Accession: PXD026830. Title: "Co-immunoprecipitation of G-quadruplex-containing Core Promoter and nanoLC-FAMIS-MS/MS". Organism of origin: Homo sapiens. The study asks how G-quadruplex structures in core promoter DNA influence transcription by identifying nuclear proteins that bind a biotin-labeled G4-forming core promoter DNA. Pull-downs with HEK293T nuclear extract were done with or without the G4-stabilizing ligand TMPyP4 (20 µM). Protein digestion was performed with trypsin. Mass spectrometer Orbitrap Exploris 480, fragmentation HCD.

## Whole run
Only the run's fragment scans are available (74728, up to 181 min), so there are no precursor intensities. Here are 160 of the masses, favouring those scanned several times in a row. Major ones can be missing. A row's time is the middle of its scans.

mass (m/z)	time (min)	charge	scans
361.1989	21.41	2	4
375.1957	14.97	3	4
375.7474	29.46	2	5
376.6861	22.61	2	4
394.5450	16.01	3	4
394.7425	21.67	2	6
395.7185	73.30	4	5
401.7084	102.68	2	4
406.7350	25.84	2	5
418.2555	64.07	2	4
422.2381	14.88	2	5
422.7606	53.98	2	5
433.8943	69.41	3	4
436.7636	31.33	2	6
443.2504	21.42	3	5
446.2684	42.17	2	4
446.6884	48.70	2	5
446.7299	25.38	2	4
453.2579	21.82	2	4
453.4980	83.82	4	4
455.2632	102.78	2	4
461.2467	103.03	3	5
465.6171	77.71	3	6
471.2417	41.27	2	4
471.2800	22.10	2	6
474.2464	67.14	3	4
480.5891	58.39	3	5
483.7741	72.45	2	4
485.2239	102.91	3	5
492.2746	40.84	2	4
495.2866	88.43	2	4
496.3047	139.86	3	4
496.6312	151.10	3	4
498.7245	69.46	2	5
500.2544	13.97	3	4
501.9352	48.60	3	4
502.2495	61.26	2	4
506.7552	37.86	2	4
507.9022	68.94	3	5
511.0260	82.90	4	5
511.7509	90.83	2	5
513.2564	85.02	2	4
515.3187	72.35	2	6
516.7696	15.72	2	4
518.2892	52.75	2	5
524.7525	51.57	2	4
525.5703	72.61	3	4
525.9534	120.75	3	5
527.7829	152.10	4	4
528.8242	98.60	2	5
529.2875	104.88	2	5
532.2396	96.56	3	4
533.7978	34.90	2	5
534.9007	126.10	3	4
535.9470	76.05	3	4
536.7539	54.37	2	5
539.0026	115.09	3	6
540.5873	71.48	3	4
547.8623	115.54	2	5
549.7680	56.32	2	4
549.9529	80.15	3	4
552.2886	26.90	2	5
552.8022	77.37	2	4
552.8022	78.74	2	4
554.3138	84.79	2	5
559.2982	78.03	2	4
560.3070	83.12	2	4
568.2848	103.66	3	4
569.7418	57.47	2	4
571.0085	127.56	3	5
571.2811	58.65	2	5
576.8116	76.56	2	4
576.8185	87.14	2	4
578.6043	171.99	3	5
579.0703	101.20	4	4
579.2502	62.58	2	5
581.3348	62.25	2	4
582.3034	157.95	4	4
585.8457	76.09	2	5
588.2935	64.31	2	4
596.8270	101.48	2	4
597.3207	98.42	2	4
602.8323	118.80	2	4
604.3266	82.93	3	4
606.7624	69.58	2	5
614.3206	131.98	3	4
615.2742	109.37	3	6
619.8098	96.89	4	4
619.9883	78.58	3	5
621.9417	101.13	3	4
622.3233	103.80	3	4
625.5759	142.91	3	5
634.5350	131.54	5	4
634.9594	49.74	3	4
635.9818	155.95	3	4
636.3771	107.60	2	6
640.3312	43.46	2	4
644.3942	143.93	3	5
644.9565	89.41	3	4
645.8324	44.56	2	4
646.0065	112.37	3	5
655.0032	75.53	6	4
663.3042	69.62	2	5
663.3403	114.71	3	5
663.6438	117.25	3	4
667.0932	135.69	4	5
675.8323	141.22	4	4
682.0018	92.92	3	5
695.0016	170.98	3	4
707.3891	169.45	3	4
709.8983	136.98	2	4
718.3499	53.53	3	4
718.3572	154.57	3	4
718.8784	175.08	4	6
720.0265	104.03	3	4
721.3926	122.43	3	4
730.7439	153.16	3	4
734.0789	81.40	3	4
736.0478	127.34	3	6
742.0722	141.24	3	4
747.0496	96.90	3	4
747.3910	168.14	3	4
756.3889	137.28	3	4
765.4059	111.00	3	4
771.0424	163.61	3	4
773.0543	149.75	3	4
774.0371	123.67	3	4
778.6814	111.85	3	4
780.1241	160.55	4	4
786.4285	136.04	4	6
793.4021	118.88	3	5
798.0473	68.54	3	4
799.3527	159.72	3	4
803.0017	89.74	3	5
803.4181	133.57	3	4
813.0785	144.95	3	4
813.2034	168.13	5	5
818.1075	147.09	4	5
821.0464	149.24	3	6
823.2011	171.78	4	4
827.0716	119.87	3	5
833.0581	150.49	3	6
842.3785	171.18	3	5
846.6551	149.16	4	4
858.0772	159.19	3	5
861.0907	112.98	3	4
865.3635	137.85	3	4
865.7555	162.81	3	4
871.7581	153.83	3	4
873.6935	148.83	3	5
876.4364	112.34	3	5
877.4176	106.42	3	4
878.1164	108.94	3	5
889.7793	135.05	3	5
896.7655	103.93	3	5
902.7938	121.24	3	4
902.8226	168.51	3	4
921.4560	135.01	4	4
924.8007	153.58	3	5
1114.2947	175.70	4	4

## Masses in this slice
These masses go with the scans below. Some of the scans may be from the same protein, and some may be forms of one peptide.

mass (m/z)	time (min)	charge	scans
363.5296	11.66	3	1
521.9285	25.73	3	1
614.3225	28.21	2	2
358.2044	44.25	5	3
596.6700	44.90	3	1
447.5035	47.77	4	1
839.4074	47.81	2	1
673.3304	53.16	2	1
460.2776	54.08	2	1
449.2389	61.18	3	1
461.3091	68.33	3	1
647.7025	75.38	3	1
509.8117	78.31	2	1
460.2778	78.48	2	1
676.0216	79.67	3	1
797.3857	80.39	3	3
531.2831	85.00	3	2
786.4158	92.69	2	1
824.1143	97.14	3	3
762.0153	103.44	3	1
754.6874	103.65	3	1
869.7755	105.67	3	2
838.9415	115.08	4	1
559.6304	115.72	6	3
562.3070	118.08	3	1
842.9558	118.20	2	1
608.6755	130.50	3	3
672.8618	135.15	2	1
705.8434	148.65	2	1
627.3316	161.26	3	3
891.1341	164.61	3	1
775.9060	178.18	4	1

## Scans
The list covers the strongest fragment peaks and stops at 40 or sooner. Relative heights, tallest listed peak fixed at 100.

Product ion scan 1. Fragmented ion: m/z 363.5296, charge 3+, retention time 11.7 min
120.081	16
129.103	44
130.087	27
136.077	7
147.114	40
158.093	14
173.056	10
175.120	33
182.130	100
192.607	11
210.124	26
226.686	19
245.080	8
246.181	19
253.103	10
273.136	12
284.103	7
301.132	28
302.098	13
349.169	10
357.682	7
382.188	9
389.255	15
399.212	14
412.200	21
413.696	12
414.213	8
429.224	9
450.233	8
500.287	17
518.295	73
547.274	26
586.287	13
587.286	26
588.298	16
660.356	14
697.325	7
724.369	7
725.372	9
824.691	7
Interpreted peaks: 129.103 (y1-H2O) | 130.087 (y1-NH3) | 136.077 (Y immonium) | 147.114 (y1) | 246.181 (y2) | 302.098 (int GDE) | 349.169 (b6-NH3^2+) | 357.682 (b6^2+) | 399.212 (y7^2+) | 412.200 (b3-NH3) | 414.213 (int YHI) | 429.224 (b3) | 547.274 (y5) | 660.356 (y6) | 697.325 (b6-NH3)
Top hit: KYHIGDEVK
P(correct): 99%
From: Protein RRP5 homolog (PDCD11, Q14690)

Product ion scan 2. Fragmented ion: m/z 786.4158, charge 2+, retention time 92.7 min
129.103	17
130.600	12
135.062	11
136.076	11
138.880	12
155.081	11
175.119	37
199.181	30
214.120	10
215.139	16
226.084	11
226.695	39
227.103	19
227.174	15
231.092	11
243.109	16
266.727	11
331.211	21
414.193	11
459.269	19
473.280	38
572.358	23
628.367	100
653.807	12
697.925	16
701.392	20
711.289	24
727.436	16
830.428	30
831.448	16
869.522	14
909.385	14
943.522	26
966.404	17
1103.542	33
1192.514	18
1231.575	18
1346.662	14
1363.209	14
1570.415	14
Interpreted peaks: 175.119 (y1) | 199.181 (a2) | 227.174 (b2) | 331.211 (y3) | 459.269 (y4) | 572.358 (y5) | 701.392 (y6) | 830.428 (y7) | 943.522 (y8) | 1103.542 (y9)
Top hit: LLNQC[Carbamidomethyl]LEELQGVR
P(correct): 99%
From: Protein RRP5 homolog (PDCD11, Q14690)

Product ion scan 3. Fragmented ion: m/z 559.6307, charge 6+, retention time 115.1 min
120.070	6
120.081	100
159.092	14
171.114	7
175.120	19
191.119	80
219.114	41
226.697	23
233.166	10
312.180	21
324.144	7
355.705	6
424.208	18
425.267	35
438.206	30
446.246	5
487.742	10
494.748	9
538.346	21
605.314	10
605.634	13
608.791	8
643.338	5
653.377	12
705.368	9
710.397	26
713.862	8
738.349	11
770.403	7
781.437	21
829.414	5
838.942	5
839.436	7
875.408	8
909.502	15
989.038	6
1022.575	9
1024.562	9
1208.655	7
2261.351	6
Interpreted peaks: 120.081 (F immonium) | 159.092 (W immonium) | 171.114 (int VA) | 175.120 (y1) | 191.119 (a2) | 219.114 (b2) | 312.180 (y2) | 355.705 (y6^2+) | 425.267 (y3) | 446.246 (y8-H2O^2+) | 538.346 (y4) | 653.377 (y5) | 710.397 (y6) | 781.437 (y7) | 838.942 (precursor^4+) | 909.502 (y8) | 989.038 (y17^2+) | 1022.575 (y9) | 1024.562 (y18^2+) | 1208.655 (y10)
Top hit: AFLPTSHLSDHVANGPLLHHWLQAGDILHR
P(correct): 90%
From: Protein RRP5 homolog (PDCD11, Q14690)

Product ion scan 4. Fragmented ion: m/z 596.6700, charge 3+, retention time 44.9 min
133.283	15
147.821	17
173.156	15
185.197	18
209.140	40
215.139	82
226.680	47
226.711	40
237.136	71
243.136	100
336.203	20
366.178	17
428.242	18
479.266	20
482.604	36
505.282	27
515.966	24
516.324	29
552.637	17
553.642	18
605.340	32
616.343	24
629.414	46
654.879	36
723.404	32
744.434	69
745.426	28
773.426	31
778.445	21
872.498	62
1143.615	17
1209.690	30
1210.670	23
Interpreted peaks: 209.140 (int VH-CO) | 215.139 (a2) | 237.136 (int VH) | 243.136 (b2) | 336.203 (int VHV) | 366.178 (int EVH) | 428.242 (y7-NH3^2+) | 479.266 (b4) | 482.604 (y12^3+) | 505.282 (y8^2+) | 516.324 (y4) | 605.340 (y10^2+) | 629.414 (y5) | 654.879 (y11^2+) | 723.404 (y12^2+) | 744.434 (y6) | 778.445 (b7) | 872.498 (y7) | 1209.690 (y10)
Top hit: LEVHVSLHQDLVNRK as its M+1 isotope
P(correct): 99%
From: Protein RRP5 homolog (PDCD11, Q14690)

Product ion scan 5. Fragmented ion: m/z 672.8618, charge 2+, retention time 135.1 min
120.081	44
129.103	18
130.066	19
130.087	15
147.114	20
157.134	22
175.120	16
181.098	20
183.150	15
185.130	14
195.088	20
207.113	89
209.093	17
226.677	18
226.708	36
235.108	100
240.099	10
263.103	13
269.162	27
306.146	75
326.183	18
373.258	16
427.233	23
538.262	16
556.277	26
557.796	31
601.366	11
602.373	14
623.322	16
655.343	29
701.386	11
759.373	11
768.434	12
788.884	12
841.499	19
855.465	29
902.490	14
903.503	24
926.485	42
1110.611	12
Interpreted peaks: 120.081 (F immonium) | 157.134 (int AI-CO) | 185.130 (int AI) | 195.088 (int GH) | 207.113 (a2) | 235.108 (b2) | 269.162 (y2) | 306.146 (b3) | 326.183 (y3) | 427.233 (y4) | 538.262 (y5-H2O) | 556.277 (y5) | 655.343 (y6) | 768.434 (y7) | 855.465 (y8) | 926.485 (y9) | 1110.611 (y11)
Top hit: SFAIASLVETGHL
P(correct): 99%
From: Protein RRP5 homolog (PDCD11, Q14690)

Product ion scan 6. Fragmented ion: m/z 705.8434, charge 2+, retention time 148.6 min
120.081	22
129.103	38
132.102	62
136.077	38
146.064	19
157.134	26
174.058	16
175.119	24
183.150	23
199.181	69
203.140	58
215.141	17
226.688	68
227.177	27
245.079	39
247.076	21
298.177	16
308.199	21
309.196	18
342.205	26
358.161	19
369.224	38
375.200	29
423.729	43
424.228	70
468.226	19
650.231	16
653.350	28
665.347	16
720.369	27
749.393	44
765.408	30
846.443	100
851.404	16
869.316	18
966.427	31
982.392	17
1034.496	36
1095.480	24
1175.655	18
Interpreted peaks: 132.102 (y1) | 136.077 (Y immonium) | 199.181 (a2) | 203.140 (y2) | 227.177 (b2) | 342.205 (b3) | 720.369 (b6) | 851.404 (b7) | 966.427 (b8) | 1095.480 (b9)
Top hit: IIDYSQMDELAL
P(correct): 99%
From: Protein RRP5 homolog (PDCD11, Q14690)

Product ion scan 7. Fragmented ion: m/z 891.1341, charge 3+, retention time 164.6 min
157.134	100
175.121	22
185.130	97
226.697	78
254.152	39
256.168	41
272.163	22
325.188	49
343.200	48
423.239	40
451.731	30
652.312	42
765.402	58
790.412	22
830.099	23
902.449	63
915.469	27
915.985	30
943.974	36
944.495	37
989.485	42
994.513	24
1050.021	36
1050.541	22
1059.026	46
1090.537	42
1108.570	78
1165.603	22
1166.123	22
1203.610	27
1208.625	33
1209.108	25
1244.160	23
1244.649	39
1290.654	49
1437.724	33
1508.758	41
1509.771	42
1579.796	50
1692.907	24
Interpreted peaks: 157.134 (a2) | 175.121 (y1) | 185.130 (b2) | 254.152 (int IAS-H2O) | 256.168 (b3) | 272.163 (int IAS) | 325.188 (b4-H2O) | 343.200 (b4) | 423.239 (y3) | 451.731 (y7^2+) | 652.312 (y5) | 765.402 (y6) | 790.412 (y14^2+) | 902.449 (y7) | 915.469 (y16^2+) | 943.974 (y17^2+) | 989.485 (y8) | 994.513 (y18^2+) | 1050.021 (y19-H2O^2+) | 1059.026 (y19^2+) | 1090.537 (y9) | 1108.570 (y20^2+) | 1203.610 (y10) | 1208.625 (y22^2+) | 1244.160 (y23^2+) | 1290.654 (y11) | 1437.724 (y12) | 1508.758 (y13) | 1509.771 (y13 M+1) | 1579.796 (y14) | 1692.907 (y15)
Top hit: AIASLVETGHLAAFSLTSHLNDTFR
P(correct): 99%
From: Protein RRP5 homolog (PDCD11, Q14690)

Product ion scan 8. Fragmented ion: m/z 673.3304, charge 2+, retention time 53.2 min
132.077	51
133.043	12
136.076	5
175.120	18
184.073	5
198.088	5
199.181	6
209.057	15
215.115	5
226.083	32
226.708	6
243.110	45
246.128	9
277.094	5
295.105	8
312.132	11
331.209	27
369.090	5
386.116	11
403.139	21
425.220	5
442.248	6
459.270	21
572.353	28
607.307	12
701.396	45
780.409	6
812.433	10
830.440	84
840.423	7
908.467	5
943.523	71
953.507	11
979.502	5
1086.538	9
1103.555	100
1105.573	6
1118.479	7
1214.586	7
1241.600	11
Against scan 2, the neutral mass is about 226.17 Da lighter. Shared peaks include scan 2's y1, y3, y4, y5, y6, y7, y8 and y9.
Interpreted peaks: 133.043 (C(cam) immonium) | 175.120 (y1) | 215.115 (a2) | 226.083 (b2-NH3) | 243.110 (b2) | 331.209 (y3) | 386.116 (b3-NH3) | 403.139 (b3) | 459.270 (y4) | 572.353 (y5) | 607.307 (y10-H2O^2+) | 701.396 (y6) | 812.433 (y7-H2O) | 830.440 (y7) | 943.523 (y8) | 1086.538 (y9-NH3) | 1103.555 (y9) | 1214.586 (y10-NH3)
Top hit: NQC[Carbamidomethyl]LEELQGVR
P(correct): 99%
From: Protein RRP5 homolog (PDCD11, Q14690)

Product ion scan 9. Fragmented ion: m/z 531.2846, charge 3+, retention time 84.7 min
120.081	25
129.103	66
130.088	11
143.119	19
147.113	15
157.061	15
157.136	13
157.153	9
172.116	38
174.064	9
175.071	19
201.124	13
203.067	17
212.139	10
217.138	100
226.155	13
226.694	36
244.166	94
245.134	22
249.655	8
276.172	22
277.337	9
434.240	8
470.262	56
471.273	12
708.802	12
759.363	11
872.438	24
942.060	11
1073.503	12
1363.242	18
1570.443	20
Interpreted peaks: 120.081 (F immonium) | 129.103 (y1-H2O) | 130.088 (y1-NH3) | 147.113 (y1) | 157.061 (int SS-H2O) | 175.071 (int SS) | 201.124 (int LS) | 203.067 (int SD) | 217.138 (a2) | 226.155 (y2-H2O) | 244.166 (y2) | 245.134 (b2) | 276.172 (int FK) | 470.262 (y4) | 872.438 (y8)
Top hit: MLLSFKLSSDPEPK
P(correct): 90%
From: Protein RRP5 homolog (PDCD11, Q14690)

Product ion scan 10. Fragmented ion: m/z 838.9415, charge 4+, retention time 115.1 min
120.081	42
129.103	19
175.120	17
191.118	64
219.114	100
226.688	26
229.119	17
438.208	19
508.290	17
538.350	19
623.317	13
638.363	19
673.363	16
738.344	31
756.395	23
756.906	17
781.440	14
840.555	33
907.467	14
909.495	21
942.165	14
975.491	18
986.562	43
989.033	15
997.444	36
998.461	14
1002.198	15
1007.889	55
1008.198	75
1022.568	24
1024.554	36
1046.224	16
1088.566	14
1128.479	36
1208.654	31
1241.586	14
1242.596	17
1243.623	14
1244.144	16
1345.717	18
Same neutral mass as scan 3, at another charge and at about the same time. Recurring here: scan 3's y1, y4, y7, y8, y9, y10, y17^2+ and y18^2+.
Interpreted peaks: 120.081 (F immonium) | 175.120 (y1) | 191.118 (a2) | 219.114 (b2) | 229.119 (int DI) | 538.350 (y4) | 623.317 (int PTSHLS) | 673.363 (y11^2+) | 781.440 (y7) | 909.495 (y8) | 989.033 (y17^2+) | 1022.568 (y9) | 1024.554 (y18^2+) | 1208.654 (y10) | 1345.717 (y11)
Top hit: AFLPTSHLSDHVANGPLLHHWLQAGDILHR
P(correct): 90%
From: Protein RRP5 homolog (PDCD11, Q14690)

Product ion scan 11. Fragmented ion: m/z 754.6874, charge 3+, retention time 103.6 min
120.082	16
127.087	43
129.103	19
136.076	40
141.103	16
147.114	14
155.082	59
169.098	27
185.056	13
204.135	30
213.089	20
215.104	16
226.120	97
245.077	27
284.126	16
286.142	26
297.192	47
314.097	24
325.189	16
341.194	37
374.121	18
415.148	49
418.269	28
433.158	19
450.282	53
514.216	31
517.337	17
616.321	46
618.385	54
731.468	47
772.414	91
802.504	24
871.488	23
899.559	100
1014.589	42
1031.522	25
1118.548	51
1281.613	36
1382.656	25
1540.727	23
Interpreted peaks: 129.103 (y1-H2O) | 147.114 (y1) | 185.056 (b2-H2O) | 284.126 (int DPA) | 314.097 (b3-H2O) | 374.121 (int EDE) | 415.148 (b4-H2O) | 418.269 (y4) | 433.158 (b4) | 450.282 (y9^2+) | 514.216 (b5-H2O) | 517.337 (y5) | 618.385 (y6) | 731.468 (y7) | 802.504 (y8) | 899.559 (y9) | 1014.589 (y10)
Top hit: DSETVDEDEEVDPALTVGTIK
P(correct): 90%
From: Protein RRP5 homolog (PDCD11, Q14690)
Apparently also in the isolation window: GPAVGIDLGTTYSC[Carbamidomethyl]VGVFQHGK [z=3] - 155.082 (b2) | 204.135 (y2) | 226.120 (b3) | 325.189 (b4) | 341.194 (y3) | 616.321 (y5) | 772.414 (y7) | 871.488 (y8) | 1118.548 (y10) | 1281.613 (y11) | 1382.656 (y12) | 1540.727 (y14)

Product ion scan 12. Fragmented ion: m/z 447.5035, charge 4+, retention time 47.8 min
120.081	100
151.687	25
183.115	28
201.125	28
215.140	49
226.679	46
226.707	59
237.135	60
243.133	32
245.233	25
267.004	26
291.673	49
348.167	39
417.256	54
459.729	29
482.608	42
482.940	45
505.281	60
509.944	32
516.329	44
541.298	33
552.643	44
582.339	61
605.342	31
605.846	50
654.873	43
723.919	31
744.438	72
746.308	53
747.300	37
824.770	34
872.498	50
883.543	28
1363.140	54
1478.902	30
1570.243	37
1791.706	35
Interpreted peaks: 215.140 (a2) | 243.133 (b2) | 417.256 (y3) | 482.608 (y12^3+) | 482.940 (y12^3+ M+1) | 505.281 (y8^2+) | 516.329 (y4) | 605.342 (y10^2+) | 654.873 (y11^2+) | 744.438 (y6) | 872.498 (y7)
Top hit: LEVHVSLHQDLVNRK
P(correct): 99%
From: Protein RRP5 homolog (PDCD11, Q14690)

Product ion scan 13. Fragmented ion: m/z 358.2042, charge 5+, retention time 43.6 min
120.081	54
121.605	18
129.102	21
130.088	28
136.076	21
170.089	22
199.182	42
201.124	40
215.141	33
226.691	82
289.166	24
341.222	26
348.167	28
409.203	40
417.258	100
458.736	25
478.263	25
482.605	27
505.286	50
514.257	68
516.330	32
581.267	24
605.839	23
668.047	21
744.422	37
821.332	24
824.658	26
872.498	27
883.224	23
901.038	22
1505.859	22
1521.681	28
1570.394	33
Same neutral mass as scan 12, in a different charge state, but 4 min earlier. Recurring here: scan 12's y3, y4, y6, y7, y8^2+ and y12^3+.
Interpreted peaks: 129.102 (y1-H2O) | 130.088 (y1-NH3) | 215.141 (a2) | 417.258 (y3) | 482.605 (y12^3+) | 505.286 (y8^2+) | 516.330 (y4) | 744.422 (y6) | 872.498 (y7)
Top hit: LEVHVSLHQDLVNRK
P(correct): 90%
From: Protein RRP5 homolog (PDCD11, Q14690)

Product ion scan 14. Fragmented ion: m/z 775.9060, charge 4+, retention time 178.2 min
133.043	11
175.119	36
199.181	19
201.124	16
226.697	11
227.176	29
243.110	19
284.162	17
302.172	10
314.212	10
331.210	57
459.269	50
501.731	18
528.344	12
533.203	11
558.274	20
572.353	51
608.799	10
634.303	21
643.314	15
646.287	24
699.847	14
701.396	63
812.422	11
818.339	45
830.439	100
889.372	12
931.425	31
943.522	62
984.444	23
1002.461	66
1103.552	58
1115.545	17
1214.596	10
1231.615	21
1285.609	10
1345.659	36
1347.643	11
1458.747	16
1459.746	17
Relative to scan 2, the neutral mass is about 1528.78 Da heavier. Recurring here: scan 2's y1, y3, y4, y5, y6, y7, y8 and y9.
Interpreted peaks: 133.043 (C(cam) immonium) | 175.119 (y1) | 199.181 (int LL-CO) | 201.124 (b2) | 227.176 (int LL) | 243.110 (int NQ) | 284.162 (int ITS-H2O) | 302.172 (int ITS) | 331.210 (y3) | 459.269 (y4) | 533.203 (b5) | 572.353 (y5) | 646.287 (b6) | 701.396 (y6) | 812.422 (y7-H2O) | 818.339 (b8) | 830.439 (y7) | 931.425 (b9) | 943.522 (y8) | 984.444 (b10-H2O) | 1002.461 (b10) | 1103.552 (y9) | 1115.545 (b11) | 1214.596 (y10-NH3) | 1231.615 (y10) | 1285.609 (b13-H2O) | 1345.659 (y11) | 1458.747 (y12) | 1459.746 (y12 M+1)
Top hit: LSDC[Carbamidomethyl]GLGDLAITSLLLLNQC[Carbamidomethyl]LEELQGVR
P(correct): 99%
From: Protein RRP5 homolog (PDCD11, Q14690)

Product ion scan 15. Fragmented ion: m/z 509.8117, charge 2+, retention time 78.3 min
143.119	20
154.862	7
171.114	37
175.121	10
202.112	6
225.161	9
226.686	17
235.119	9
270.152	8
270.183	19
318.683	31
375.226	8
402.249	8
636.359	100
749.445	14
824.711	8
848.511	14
Interpreted peaks: 143.119 (a2) | 171.114 (b2) | 175.121 (y1) | 235.119 (int PH) | 270.152 (y4^2+) | 270.183 (b3) | 318.683 (y5^2+) | 375.226 (y6^2+) | 402.249 (y3) | 636.359 (y5) | 749.445 (y6) | 848.511 (y7)
Top hit: VAVLPHNIR
P(correct): 99%
From: Protein RRP5 homolog (PDCD11, Q14690)

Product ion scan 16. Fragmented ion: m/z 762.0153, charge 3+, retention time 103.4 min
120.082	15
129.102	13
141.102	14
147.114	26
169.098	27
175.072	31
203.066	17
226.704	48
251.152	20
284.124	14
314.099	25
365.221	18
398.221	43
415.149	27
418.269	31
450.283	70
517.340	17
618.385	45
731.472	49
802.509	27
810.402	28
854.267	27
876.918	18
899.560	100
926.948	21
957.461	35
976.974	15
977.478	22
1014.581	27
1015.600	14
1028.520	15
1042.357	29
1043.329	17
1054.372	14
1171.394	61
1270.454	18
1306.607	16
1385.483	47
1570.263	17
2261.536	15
Against scan 11, the neutral mass is about 21.98 Da heavier. Shared peaks include that scan's y4, y5, y6, y7, y8, y9, y9^2+ and y10.
Interpreted peaks: 129.102 (y1-H2O) | 141.102 (int PA-CO) | 147.114 (y1) | 169.098 (int PA) | 175.072 (a2) | 203.066 (b2) | 284.124 (int DPA) | 314.099 (b3-H2O) | 415.149 (b4-H2O) | 418.269 (y4) | 450.283 (y9^2+) | 517.340 (y5) | 618.385 (y6) | 731.472 (y7) | 802.509 (y8) | 876.918 (y16^2+) | 899.560 (y9) | 976.974 (y18^2+) | 977.478 (y18^2+ M+1) | 1014.581 (y10) | 1042.357 (b9) | 1171.394 (b10) | 1270.454 (b11) | 1385.483 (b12)
Top hit: DSETVDEDEEVDPALTVGTIK, carrying a sodium ion in place of a proton (+21.982 Da) at an undetermined site
P(correct): 90%
From: Protein RRP5 homolog (PDCD11, Q14690)

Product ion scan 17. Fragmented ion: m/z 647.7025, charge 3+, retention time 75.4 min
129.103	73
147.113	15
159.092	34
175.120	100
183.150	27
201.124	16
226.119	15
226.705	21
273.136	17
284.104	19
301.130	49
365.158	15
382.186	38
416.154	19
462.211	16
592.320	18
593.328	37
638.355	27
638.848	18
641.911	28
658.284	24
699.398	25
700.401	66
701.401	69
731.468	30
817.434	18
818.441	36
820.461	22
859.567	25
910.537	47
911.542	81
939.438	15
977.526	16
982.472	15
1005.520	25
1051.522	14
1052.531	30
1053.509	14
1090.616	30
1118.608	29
Interpreted peaks: 129.103 (y1-H2O) | 147.113 (y1) | 273.136 (a2) | 301.130 (b2) | 416.154 (b3) | 641.911 (y13^2+) | 658.284 (b5) | 731.468 (y7) | 859.567 (y8) | 982.472 (b9)
Top hit: YHDIEPGAVVKGTVLTIK as its M+1 isotope
P(correct): 90%
From: Protein RRP5 homolog (PDCD11, Q14690)

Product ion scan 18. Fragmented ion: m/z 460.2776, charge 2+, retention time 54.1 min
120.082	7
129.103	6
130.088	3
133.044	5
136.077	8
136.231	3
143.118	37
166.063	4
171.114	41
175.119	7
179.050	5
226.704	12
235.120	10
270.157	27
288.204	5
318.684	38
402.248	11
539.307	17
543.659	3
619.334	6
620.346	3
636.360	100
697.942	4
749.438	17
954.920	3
Against scan 15, the neutral mass is about 99.07 Da lighter. Shared peaks include that scan's y1, y3, y4^2+, y5, y5^2+ and y6. Moved by the same mass: scan 15's b3 to 171.114 (b2 here).
Interpreted peaks: 143.118 (a2) | 171.114 (b2) | 175.119 (y1) | 235.120 (int PH) | 270.157 (y4^2+) | 288.204 (y2) | 318.684 (y5^2+) | 402.248 (y3) | 539.307 (y4) | 619.334 (y5-NH3) | 636.360 (y5) | 749.438 (y6)
Top hit: AVLPHNIR
P(correct): 99%
From: Protein RRP5 homolog (PDCD11, Q14690)

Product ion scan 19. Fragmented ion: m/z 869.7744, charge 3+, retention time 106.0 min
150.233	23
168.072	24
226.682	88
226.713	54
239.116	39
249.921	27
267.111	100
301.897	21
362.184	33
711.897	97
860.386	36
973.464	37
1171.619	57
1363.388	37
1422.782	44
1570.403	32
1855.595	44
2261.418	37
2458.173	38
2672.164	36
Interpreted peaks: 239.116 (a2) | 267.111 (b2) | 362.184 (b3-H2O) | 711.897 (y12^2+) | 860.386 (b7) | 973.464 (b8) | 1422.782 (y12)
Top hit: HELSTEYIPDPERVFYTGQVVK
P(correct): 60%
Could also be: anything else 40%
From: Protein RRP5 homolog (PDCD11, Q14690), if the peptide is right

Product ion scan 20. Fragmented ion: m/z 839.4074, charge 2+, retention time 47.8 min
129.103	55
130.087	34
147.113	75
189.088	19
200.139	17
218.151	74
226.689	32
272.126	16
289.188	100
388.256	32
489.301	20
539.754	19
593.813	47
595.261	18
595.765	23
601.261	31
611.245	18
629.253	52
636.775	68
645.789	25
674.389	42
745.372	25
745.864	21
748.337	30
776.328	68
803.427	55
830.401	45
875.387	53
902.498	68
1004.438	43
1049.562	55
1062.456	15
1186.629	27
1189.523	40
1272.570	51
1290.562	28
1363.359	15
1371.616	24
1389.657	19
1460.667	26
Interpreted peaks: 129.103 (y1-H2O) | 130.087 (y1-NH3) | 147.113 (y1) | 189.088 (b2) | 200.139 (y2-H2O) | 218.151 (y2) | 272.126 (b3-H2O) | 289.188 (y3) | 388.256 (y4) | 489.301 (y5) | 593.813 (y11^2+) | 595.261 (b11^2+) | 595.765 (b11^2+ M+1) | 601.261 (a6) | 611.245 (b6-H2O) | 629.253 (b6) | 636.775 (b12-H2O^2+) | 645.789 (b12^2+) | 674.389 (y7) | 745.372 (y14^2+) | 776.328 (b7) | 803.427 (y8) | 830.401 (precursor-H2O^2+) | 875.387 (b8) | 902.498 (y9) | 1004.438 (b9) | 1049.562 (y10) | 1186.629 (y11) | 1189.523 (b11) | 1272.570 (b12-H2O) | 1290.562 (b12) | 1371.616 (b13-H2O) | 1460.667 (b14)
Top hit: TSTSDHFVEGQTVAAK
P(correct): 99%
From: Protein RRP5 homolog (PDCD11, Q14690)

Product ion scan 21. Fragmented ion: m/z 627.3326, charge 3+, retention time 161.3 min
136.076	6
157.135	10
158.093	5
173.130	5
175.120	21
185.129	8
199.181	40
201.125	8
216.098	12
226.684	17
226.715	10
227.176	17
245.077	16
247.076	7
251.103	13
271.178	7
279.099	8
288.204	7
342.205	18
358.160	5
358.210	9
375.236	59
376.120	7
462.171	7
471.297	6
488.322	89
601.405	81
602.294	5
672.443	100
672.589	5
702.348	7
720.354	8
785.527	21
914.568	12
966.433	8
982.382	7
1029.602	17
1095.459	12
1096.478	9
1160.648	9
Relative to scan 6, the neutral mass is about 469.30 Da heavier. Shared peaks include that scan's b2, b3, b6, b8 and b9. Shifted by that mass: that scan's y1 to 601.405 (y5 here), y2 to 672.443 (y6 here).
Interpreted peaks: 136.076 (Y immonium) | 157.135 (int LA-CO) | 158.093 (y1-NH3) | 173.130 (int LS-CO) | 175.120 (y1) | 185.129 (int LA) | 199.181 (a2) | 201.125 (int LS) | 216.098 (int SQ) | 227.176 (b2) | 245.077 (int DE) | 247.076 (int MD) | 251.103 (int YS) | 271.178 (y2-NH3) | 279.099 (int DY) | 288.204 (y2) | 342.205 (b3) | 358.160 (int DEL) | 358.210 (y3-NH3) | 375.236 (y3) | 376.120 (int MDE) | 471.297 (y4-NH3) | 488.322 (y4) | 601.405 (y5) | 672.443 (y6) | 702.348 (b6-H2O) | 720.354 (b6) | 785.527 (y7) | 914.568 (y8) | 966.433 (b8) | 1029.602 (y9) | 1095.459 (b9) | 1160.648 (y10)
Top hit: IIDYSQMDELALLSLR
P(correct): 99%
From: Protein RRP5 homolog (PDCD11, Q14690)

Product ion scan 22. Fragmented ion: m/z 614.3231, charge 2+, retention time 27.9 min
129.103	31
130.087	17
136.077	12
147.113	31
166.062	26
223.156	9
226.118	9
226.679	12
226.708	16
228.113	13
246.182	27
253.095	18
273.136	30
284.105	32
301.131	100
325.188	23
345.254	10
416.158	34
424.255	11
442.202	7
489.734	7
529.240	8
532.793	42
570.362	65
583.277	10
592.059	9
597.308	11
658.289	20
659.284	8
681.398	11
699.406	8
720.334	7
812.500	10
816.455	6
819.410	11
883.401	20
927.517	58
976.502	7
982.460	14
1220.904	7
Interpreted peaks: 129.103 (y1-H2O) | 130.087 (y1-NH3) | 136.077 (Y immonium) | 147.113 (y1) | 226.118 (int PGA) | 246.182 (y2) | 253.095 (int HD) | 273.136 (a2) | 301.131 (b2) | 325.188 (int PGAV) | 345.254 (y3) | 416.158 (b3) | 424.255 (int PGAVV) | 442.202 (b8^2+) | 529.240 (b4) | 532.793 (y10^2+) | 570.362 (y6) | 658.289 (b5) | 681.398 (y7-H2O) | 699.406 (y7) | 883.401 (b8) | 927.517 (y9) | 982.460 (b9)
Top hit: YHDIEPGAVVK
P(correct): 99%
From: Protein RRP5 homolog (PDCD11, Q14690)

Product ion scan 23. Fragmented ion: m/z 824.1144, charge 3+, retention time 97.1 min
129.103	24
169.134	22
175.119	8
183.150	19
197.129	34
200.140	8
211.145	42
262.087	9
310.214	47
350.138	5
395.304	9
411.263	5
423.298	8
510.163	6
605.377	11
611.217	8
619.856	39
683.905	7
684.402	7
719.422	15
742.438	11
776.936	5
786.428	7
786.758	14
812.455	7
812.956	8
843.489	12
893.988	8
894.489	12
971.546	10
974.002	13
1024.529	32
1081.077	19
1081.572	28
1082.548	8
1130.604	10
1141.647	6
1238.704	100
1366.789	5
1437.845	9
Interpreted peaks: 169.134 (int PV-CO) | 175.119 (y1) | 183.150 (a2) | 197.129 (int PV) | 200.140 (int AK) | 211.145 (b2) | 262.087 (int TC[Carbamidomethyl]) | 310.214 (b3) | 350.138 (int YAD) | 395.304 (a4) | 411.263 (int PVIT) | 423.298 (b4) | 510.163 (int C[Carbamidomethyl]YAD) | 605.377 (y5) | 619.856 (y11^2+) | 683.905 (y12^2+) | 684.402 (y12^2+ M+1) | 719.422 (y13^2+) | 742.438 (y6) | 776.936 (y14^2+) | 812.455 (y15^2+) | 812.956 (y15^2+ M+1) | 843.489 (y7) | 893.988 (y16^2+) | 894.489 (y16^2+ M+1) | 971.546 (y8) | 974.002 (y17^2+) | 1024.529 (y18^2+) | 1081.077 (y19^2+) | 1081.572 (y19^2+ M+1) | 1130.604 (y20^2+) | 1141.647 (y10) | 1238.704 (y11) | 1366.789 (y12) | 1437.845 (y13)
Top hit: LPVITC[Carbamidomethyl]YADAKPGLQTHGFIIR
P(correct): 99%
From: Protein RRP5 homolog (PDCD11, Q14690)

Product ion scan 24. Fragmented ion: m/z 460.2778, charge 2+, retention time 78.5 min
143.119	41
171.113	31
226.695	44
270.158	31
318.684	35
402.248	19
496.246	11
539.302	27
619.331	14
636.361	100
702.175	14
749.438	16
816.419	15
The same precursor as scan 18, but 24 min later. The peaks in common include that scan's b2, y3, y4^2+, y5 and y5^2+.
Interpreted peaks: 143.119 (a2) | 171.113 (b2) | 270.158 (y4^2+) | 318.684 (y5^2+) | 402.248 (y3) | 619.331 (y5-NH3) | 636.361 (y5)
Top hit: AVLPHNIR
P(correct): 99%
From: Protein RRP5 homolog (PDCD11, Q14690)

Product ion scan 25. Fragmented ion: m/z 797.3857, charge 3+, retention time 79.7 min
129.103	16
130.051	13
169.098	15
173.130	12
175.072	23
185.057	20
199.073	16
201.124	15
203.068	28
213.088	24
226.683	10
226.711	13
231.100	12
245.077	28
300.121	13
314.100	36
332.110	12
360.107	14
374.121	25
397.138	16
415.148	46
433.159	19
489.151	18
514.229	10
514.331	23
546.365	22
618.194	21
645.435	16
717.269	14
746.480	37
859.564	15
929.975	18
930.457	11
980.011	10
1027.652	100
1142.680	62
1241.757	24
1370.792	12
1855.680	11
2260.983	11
Relative to scan 11, this peptide measures about 128.09 Da heavier. Shared peaks include that scan's b4. Shifted by that mass: that scan's y4 to 546.365 (y5 here), y5 to 645.435 (y6 here), y6 to 746.480 (y7 here), y7 to 859.564 (y8 here), y9 to 1027.652 (y10 here).
Interpreted peaks: 129.103 (y1-H2O) | 169.098 (int PA) | 173.130 (int TV-CO) | 175.072 (a2) | 185.057 (b2-H2O) | 201.124 (int TV) | 203.068 (b2) | 213.088 (int DP) | 231.100 (int ET) | 245.077 (int DE) | 314.100 (b3-H2O) | 332.110 (b3) | 360.107 (int DED) | 374.121 (int EDE) | 415.148 (b4-H2O) | 433.159 (b4) | 489.151 (int DEDE) | 514.331 (y10^2+) | 546.365 (y5) | 645.435 (y6) | 746.480 (y7) | 859.564 (y8) | 929.975 (y17^2+) | 1027.652 (y10) | 1142.680 (y11) | 1241.757 (y12) | 1370.792 (y13)
Top hit: DSETVDEDEEVDPALTVGTIKK
P(correct): 99%
From: Protein RRP5 homolog (PDCD11, Q14690)

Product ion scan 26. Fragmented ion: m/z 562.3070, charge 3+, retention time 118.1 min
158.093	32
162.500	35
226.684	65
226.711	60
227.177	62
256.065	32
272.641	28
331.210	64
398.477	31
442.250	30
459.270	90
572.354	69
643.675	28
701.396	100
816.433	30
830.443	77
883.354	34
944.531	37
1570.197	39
Against scan 2, this peptide measures about 113.08 Da heavier. Recurring here: that scan's b2, y3, y4, y5, y6 and y7.
Interpreted peaks: 158.093 (y1-NH3) | 227.177 (b2) | 331.210 (y3) | 459.270 (y4) | 572.354 (y5) | 701.396 (y6) | 830.443 (y7)
Top hit: LLLNQC[Carbamidomethyl]LEELQGVR
P(correct): 90%
From: Protein RRP5 homolog (PDCD11, Q14690)

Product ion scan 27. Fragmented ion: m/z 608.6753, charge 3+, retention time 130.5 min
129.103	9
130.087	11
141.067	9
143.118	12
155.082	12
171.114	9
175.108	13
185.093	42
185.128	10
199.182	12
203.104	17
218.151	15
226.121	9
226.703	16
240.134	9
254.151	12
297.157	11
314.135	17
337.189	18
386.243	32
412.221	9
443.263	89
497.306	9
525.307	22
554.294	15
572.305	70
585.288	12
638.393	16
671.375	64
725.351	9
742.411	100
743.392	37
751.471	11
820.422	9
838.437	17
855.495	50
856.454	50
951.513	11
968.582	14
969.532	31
Interpreted peaks: 129.103 (y1-H2O) | 130.087 (y1-NH3) | 143.118 (int GL-CO) | 155.082 (int PG) | 171.114 (int GL) | 175.108 (a2) | 185.093 (b2-H2O) | 185.128 (int LA) | 203.104 (b2) | 218.151 (y2) | 226.121 (int GPA) | 240.134 (int PAA) | 254.151 (int PGV) | 297.157 (int GPAA) | 314.135 (b3-H2O) | 386.243 (y4) | 412.221 (int PGVTG) | 443.263 (y5) | 525.307 (int PGVTGL) | 554.294 (y6-H2O) | 572.305 (y6) | 585.288 (b6) | 671.375 (y7) | 725.351 (b8-H2O) | 742.411 (y8) | 838.437 (b9-H2O) | 855.495 (y9) | 856.454 (b9) | 951.513 (b10-H2O) | 968.582 (y10) | 969.532 (b10)
Top hit: TTEPGVTGLLLAVEGPAAK
P(correct): 99%
From: Protein RRP5 homolog (PDCD11, Q14690)

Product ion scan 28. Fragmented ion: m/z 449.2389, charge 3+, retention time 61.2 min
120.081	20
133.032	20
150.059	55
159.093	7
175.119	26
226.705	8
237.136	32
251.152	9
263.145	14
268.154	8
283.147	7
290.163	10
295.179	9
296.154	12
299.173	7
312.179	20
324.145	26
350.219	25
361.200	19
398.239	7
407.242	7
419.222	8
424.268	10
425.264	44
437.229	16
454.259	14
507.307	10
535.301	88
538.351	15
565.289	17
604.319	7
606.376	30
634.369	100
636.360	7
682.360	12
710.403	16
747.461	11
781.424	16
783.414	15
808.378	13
Against scan 10, this peptide measures about 2007.04 Da lighter. Recurring here: scan 10's y1, y4 and y7.
Interpreted peaks: 159.093 (W immonium) | 175.119 (y1) | 283.147 (b4^2+) | 296.154 (a2) | 312.179 (y2) | 324.145 (b2) | 419.222 (b3-H2O) | 425.264 (y3) | 437.229 (b3) | 538.351 (y4) | 565.289 (b4) | 710.403 (y6) | 781.424 (y7) | 808.378 (b7)
Top hit: HWLQAGDILHR
P(correct): 90%
From: Protein RRP5 homolog (PDCD11, Q14690)

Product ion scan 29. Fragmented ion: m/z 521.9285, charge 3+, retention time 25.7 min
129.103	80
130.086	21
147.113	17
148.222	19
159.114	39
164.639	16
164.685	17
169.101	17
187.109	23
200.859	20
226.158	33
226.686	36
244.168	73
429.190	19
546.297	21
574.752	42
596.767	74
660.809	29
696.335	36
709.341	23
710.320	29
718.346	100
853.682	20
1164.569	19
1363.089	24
Interpreted peaks: 129.103 (y1-H2O) | 130.086 (y1-NH3) | 147.113 (y1) | 226.158 (b2) | 244.168 (y2) | 660.809 (b13^2+) | 709.341 (b14^2+) | 718.346 (y14^2+)
Top hit: KPALVSTVEGGQDPK and a calcium ion in place of two protons (+37.947 Da), position not fixed by the fragments
P(correct): 40%
Could also be: TDSEKPFRGSQSPK 10%; anything else 50%
From: Protein RRP5 homolog (PDCD11, Q14690), if the peptide is right

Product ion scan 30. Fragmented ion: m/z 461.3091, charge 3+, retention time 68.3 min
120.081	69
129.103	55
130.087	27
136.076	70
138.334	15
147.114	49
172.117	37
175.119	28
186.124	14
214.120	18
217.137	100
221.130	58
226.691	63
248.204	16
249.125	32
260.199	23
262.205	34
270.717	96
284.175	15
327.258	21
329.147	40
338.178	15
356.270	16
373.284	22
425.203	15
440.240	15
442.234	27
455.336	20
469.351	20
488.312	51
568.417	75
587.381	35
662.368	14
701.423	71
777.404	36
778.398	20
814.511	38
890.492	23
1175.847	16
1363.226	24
Interpreted peaks: 129.103 (b2^2+) | 130.087 (y1-NH3) | 147.114 (y1) | 260.199 (y2) | 329.147 (int NVD) | 356.270 (b3) | 373.284 (y3) | 442.234 (int LNVD) | 455.336 (b4) | 488.312 (y4) | 568.417 (b5) | 587.381 (y5) | 701.423 (y6) | 814.511 (y7)
Top hit: KKVVILNVDLLK
P(correct): 99%
From: Protein RRP5 homolog (PDCD11, Q14690)

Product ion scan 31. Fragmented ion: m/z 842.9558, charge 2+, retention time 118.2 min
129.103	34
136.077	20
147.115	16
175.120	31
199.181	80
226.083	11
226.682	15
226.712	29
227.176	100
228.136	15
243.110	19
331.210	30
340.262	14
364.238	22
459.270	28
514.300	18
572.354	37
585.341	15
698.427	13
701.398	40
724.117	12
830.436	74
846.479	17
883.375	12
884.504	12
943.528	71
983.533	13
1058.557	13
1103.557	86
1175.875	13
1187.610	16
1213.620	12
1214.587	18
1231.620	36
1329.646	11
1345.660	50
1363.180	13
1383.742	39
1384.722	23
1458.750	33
Same neutral mass as scan 26, at another charge and at about the same time. The peaks in common include scan 26's b2, y3, y4, y5, y6 and y7.
Interpreted peaks: 175.120 (y1) | 199.181 (a2) | 227.176 (b2) | 228.136 (int LN) | 243.110 (int NQ) | 331.210 (y3) | 340.262 (b3) | 459.270 (y4) | 572.354 (y5) | 701.398 (y6) | 830.436 (y7) | 943.528 (y8) | 1103.557 (y9) | 1213.620 (y10-H2O) | 1214.587 (y10-NH3) | 1231.620 (y10) | 1345.660 (y11) | 1458.750 (y12)
Top hit: LLLNQC[Carbamidomethyl]LEELQGVR
P(correct): 99%
From: Protein RRP5 homolog (PDCD11, Q14690)

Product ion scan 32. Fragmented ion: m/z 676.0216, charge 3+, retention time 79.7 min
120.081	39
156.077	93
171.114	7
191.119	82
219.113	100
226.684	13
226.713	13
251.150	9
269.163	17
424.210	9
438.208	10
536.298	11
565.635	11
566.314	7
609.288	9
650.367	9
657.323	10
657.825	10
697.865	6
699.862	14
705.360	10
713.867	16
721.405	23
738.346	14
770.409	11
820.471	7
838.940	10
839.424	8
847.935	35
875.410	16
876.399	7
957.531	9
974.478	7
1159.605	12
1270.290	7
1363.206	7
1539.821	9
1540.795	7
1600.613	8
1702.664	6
Interpreted peaks: 120.081 (F immonium) | 156.077 (y1) | 171.114 (int VA) | 191.119 (a2) | 219.113 (b2) | 251.150 (y2-H2O) | 269.163 (y2) | 650.367 (y6) | 705.360 (y13^2+) | 721.405 (y7) | 820.471 (y8) | 838.940 (y16-H2O^2+) | 839.424 (y16-NH3^2+) | 847.935 (y16^2+) | 957.531 (y9) | 1159.605 (y11)
Top hit: AFLPTSHLSDHVANGPLLH
P(correct): 99%
From: Protein RRP5 homolog (PDCD11, Q14690)

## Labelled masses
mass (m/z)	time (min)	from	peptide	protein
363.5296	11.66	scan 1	KYHIGDEVK	PDCD11
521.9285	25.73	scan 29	KPALVSTVEGGQDPK plus a calcium ion in place of two protons (+37.947 Da), site not determined (only a guess)	PDCD11, if the peptide is right
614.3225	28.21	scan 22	YHDIEPGAVVK	PDCD11
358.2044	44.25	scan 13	LEVHVSLHQDLVNRK	PDCD11
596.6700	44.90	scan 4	LEVHVSLHQDLVNRK as its M+1 isotope	PDCD11
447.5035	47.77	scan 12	LEVHVSLHQDLVNRK	PDCD11
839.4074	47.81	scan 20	TSTSDHFVEGQTVAAK	PDCD11
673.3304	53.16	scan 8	NQC[Carbamidomethyl]LEELQGVR	PDCD11
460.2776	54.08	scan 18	AVLPHNIR	PDCD11
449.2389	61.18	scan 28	HWLQAGDILHR	PDCD11
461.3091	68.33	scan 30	KKVVILNVDLLK	PDCD11
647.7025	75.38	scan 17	YHDIEPGAVVKGTVLTIK as its M+1 isotope	PDCD11
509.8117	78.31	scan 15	VAVLPHNIR	PDCD11
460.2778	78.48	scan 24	AVLPHNIR	PDCD11
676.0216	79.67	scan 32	AFLPTSHLSDHVANGPLLH	PDCD11
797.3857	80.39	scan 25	DSETVDEDEEVDPALTVGTIKK	PDCD11
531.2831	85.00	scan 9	MLLSFKLSSDPEPK	PDCD11
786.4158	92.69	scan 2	LLNQC[Carbamidomethyl]LEELQGVR	PDCD11
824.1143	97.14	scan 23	LPVITC[Carbamidomethyl]YADAKPGLQTHGFIIR	PDCD11
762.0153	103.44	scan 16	DSETVDEDEEVDPALTVGTIK + a sodium ion in place of a proton (+21.982 Da) (site open)	PDCD11
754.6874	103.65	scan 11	DSETVDEDEEVDPALTVGTIK	PDCD11
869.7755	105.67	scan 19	HELSTEYIPDPERVFYTGQVVK (uncertain)	PDCD11, if the peptide is right
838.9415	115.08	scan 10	AFLPTSHLSDHVANGPLLHHWLQAGDILHR	PDCD11
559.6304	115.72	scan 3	AFLPTSHLSDHVANGPLLHHWLQAGDILHR	PDCD11
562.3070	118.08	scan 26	LLLNQC[Carbamidomethyl]LEELQGVR	PDCD11
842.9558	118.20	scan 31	LLLNQC[Carbamidomethyl]LEELQGVR	PDCD11
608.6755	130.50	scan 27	TTEPGVTGLLLAVEGPAAK	PDCD11
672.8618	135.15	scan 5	SFAIASLVETGHL	PDCD11
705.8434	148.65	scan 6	IIDYSQMDELAL	PDCD11
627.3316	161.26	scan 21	IIDYSQMDELALLSLR	PDCD11
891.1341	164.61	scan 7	AIASLVETGHLAAFSLTSHLNDTFR	PDCD11
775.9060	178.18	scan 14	LSDC[Carbamidomethyl]GLGDLAITSLLLLNQC[Carbamidomethyl]LEELQGVR	PDCD11

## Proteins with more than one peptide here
- Scans 1, 2, 3, 4, 5, 6, 7, 8, 9, 10, 11, 12, 13, 14, 15, 16, 17, 18, 20, 21, 22, 23, 24, 25, 26, 27, 28, 30, 31 and 32: 24 peptides of Protein RRP5 homolog (PDCD11, Q14690). These scans cover residues 421-436, 447-464, 496-504, 530-551, 606-619, 653-691, 767-782, 799-826, 892-918, 938-964, 982-1000 and 1009-1030 of its 1871 residues. Scans 19 and 29 may belong here too.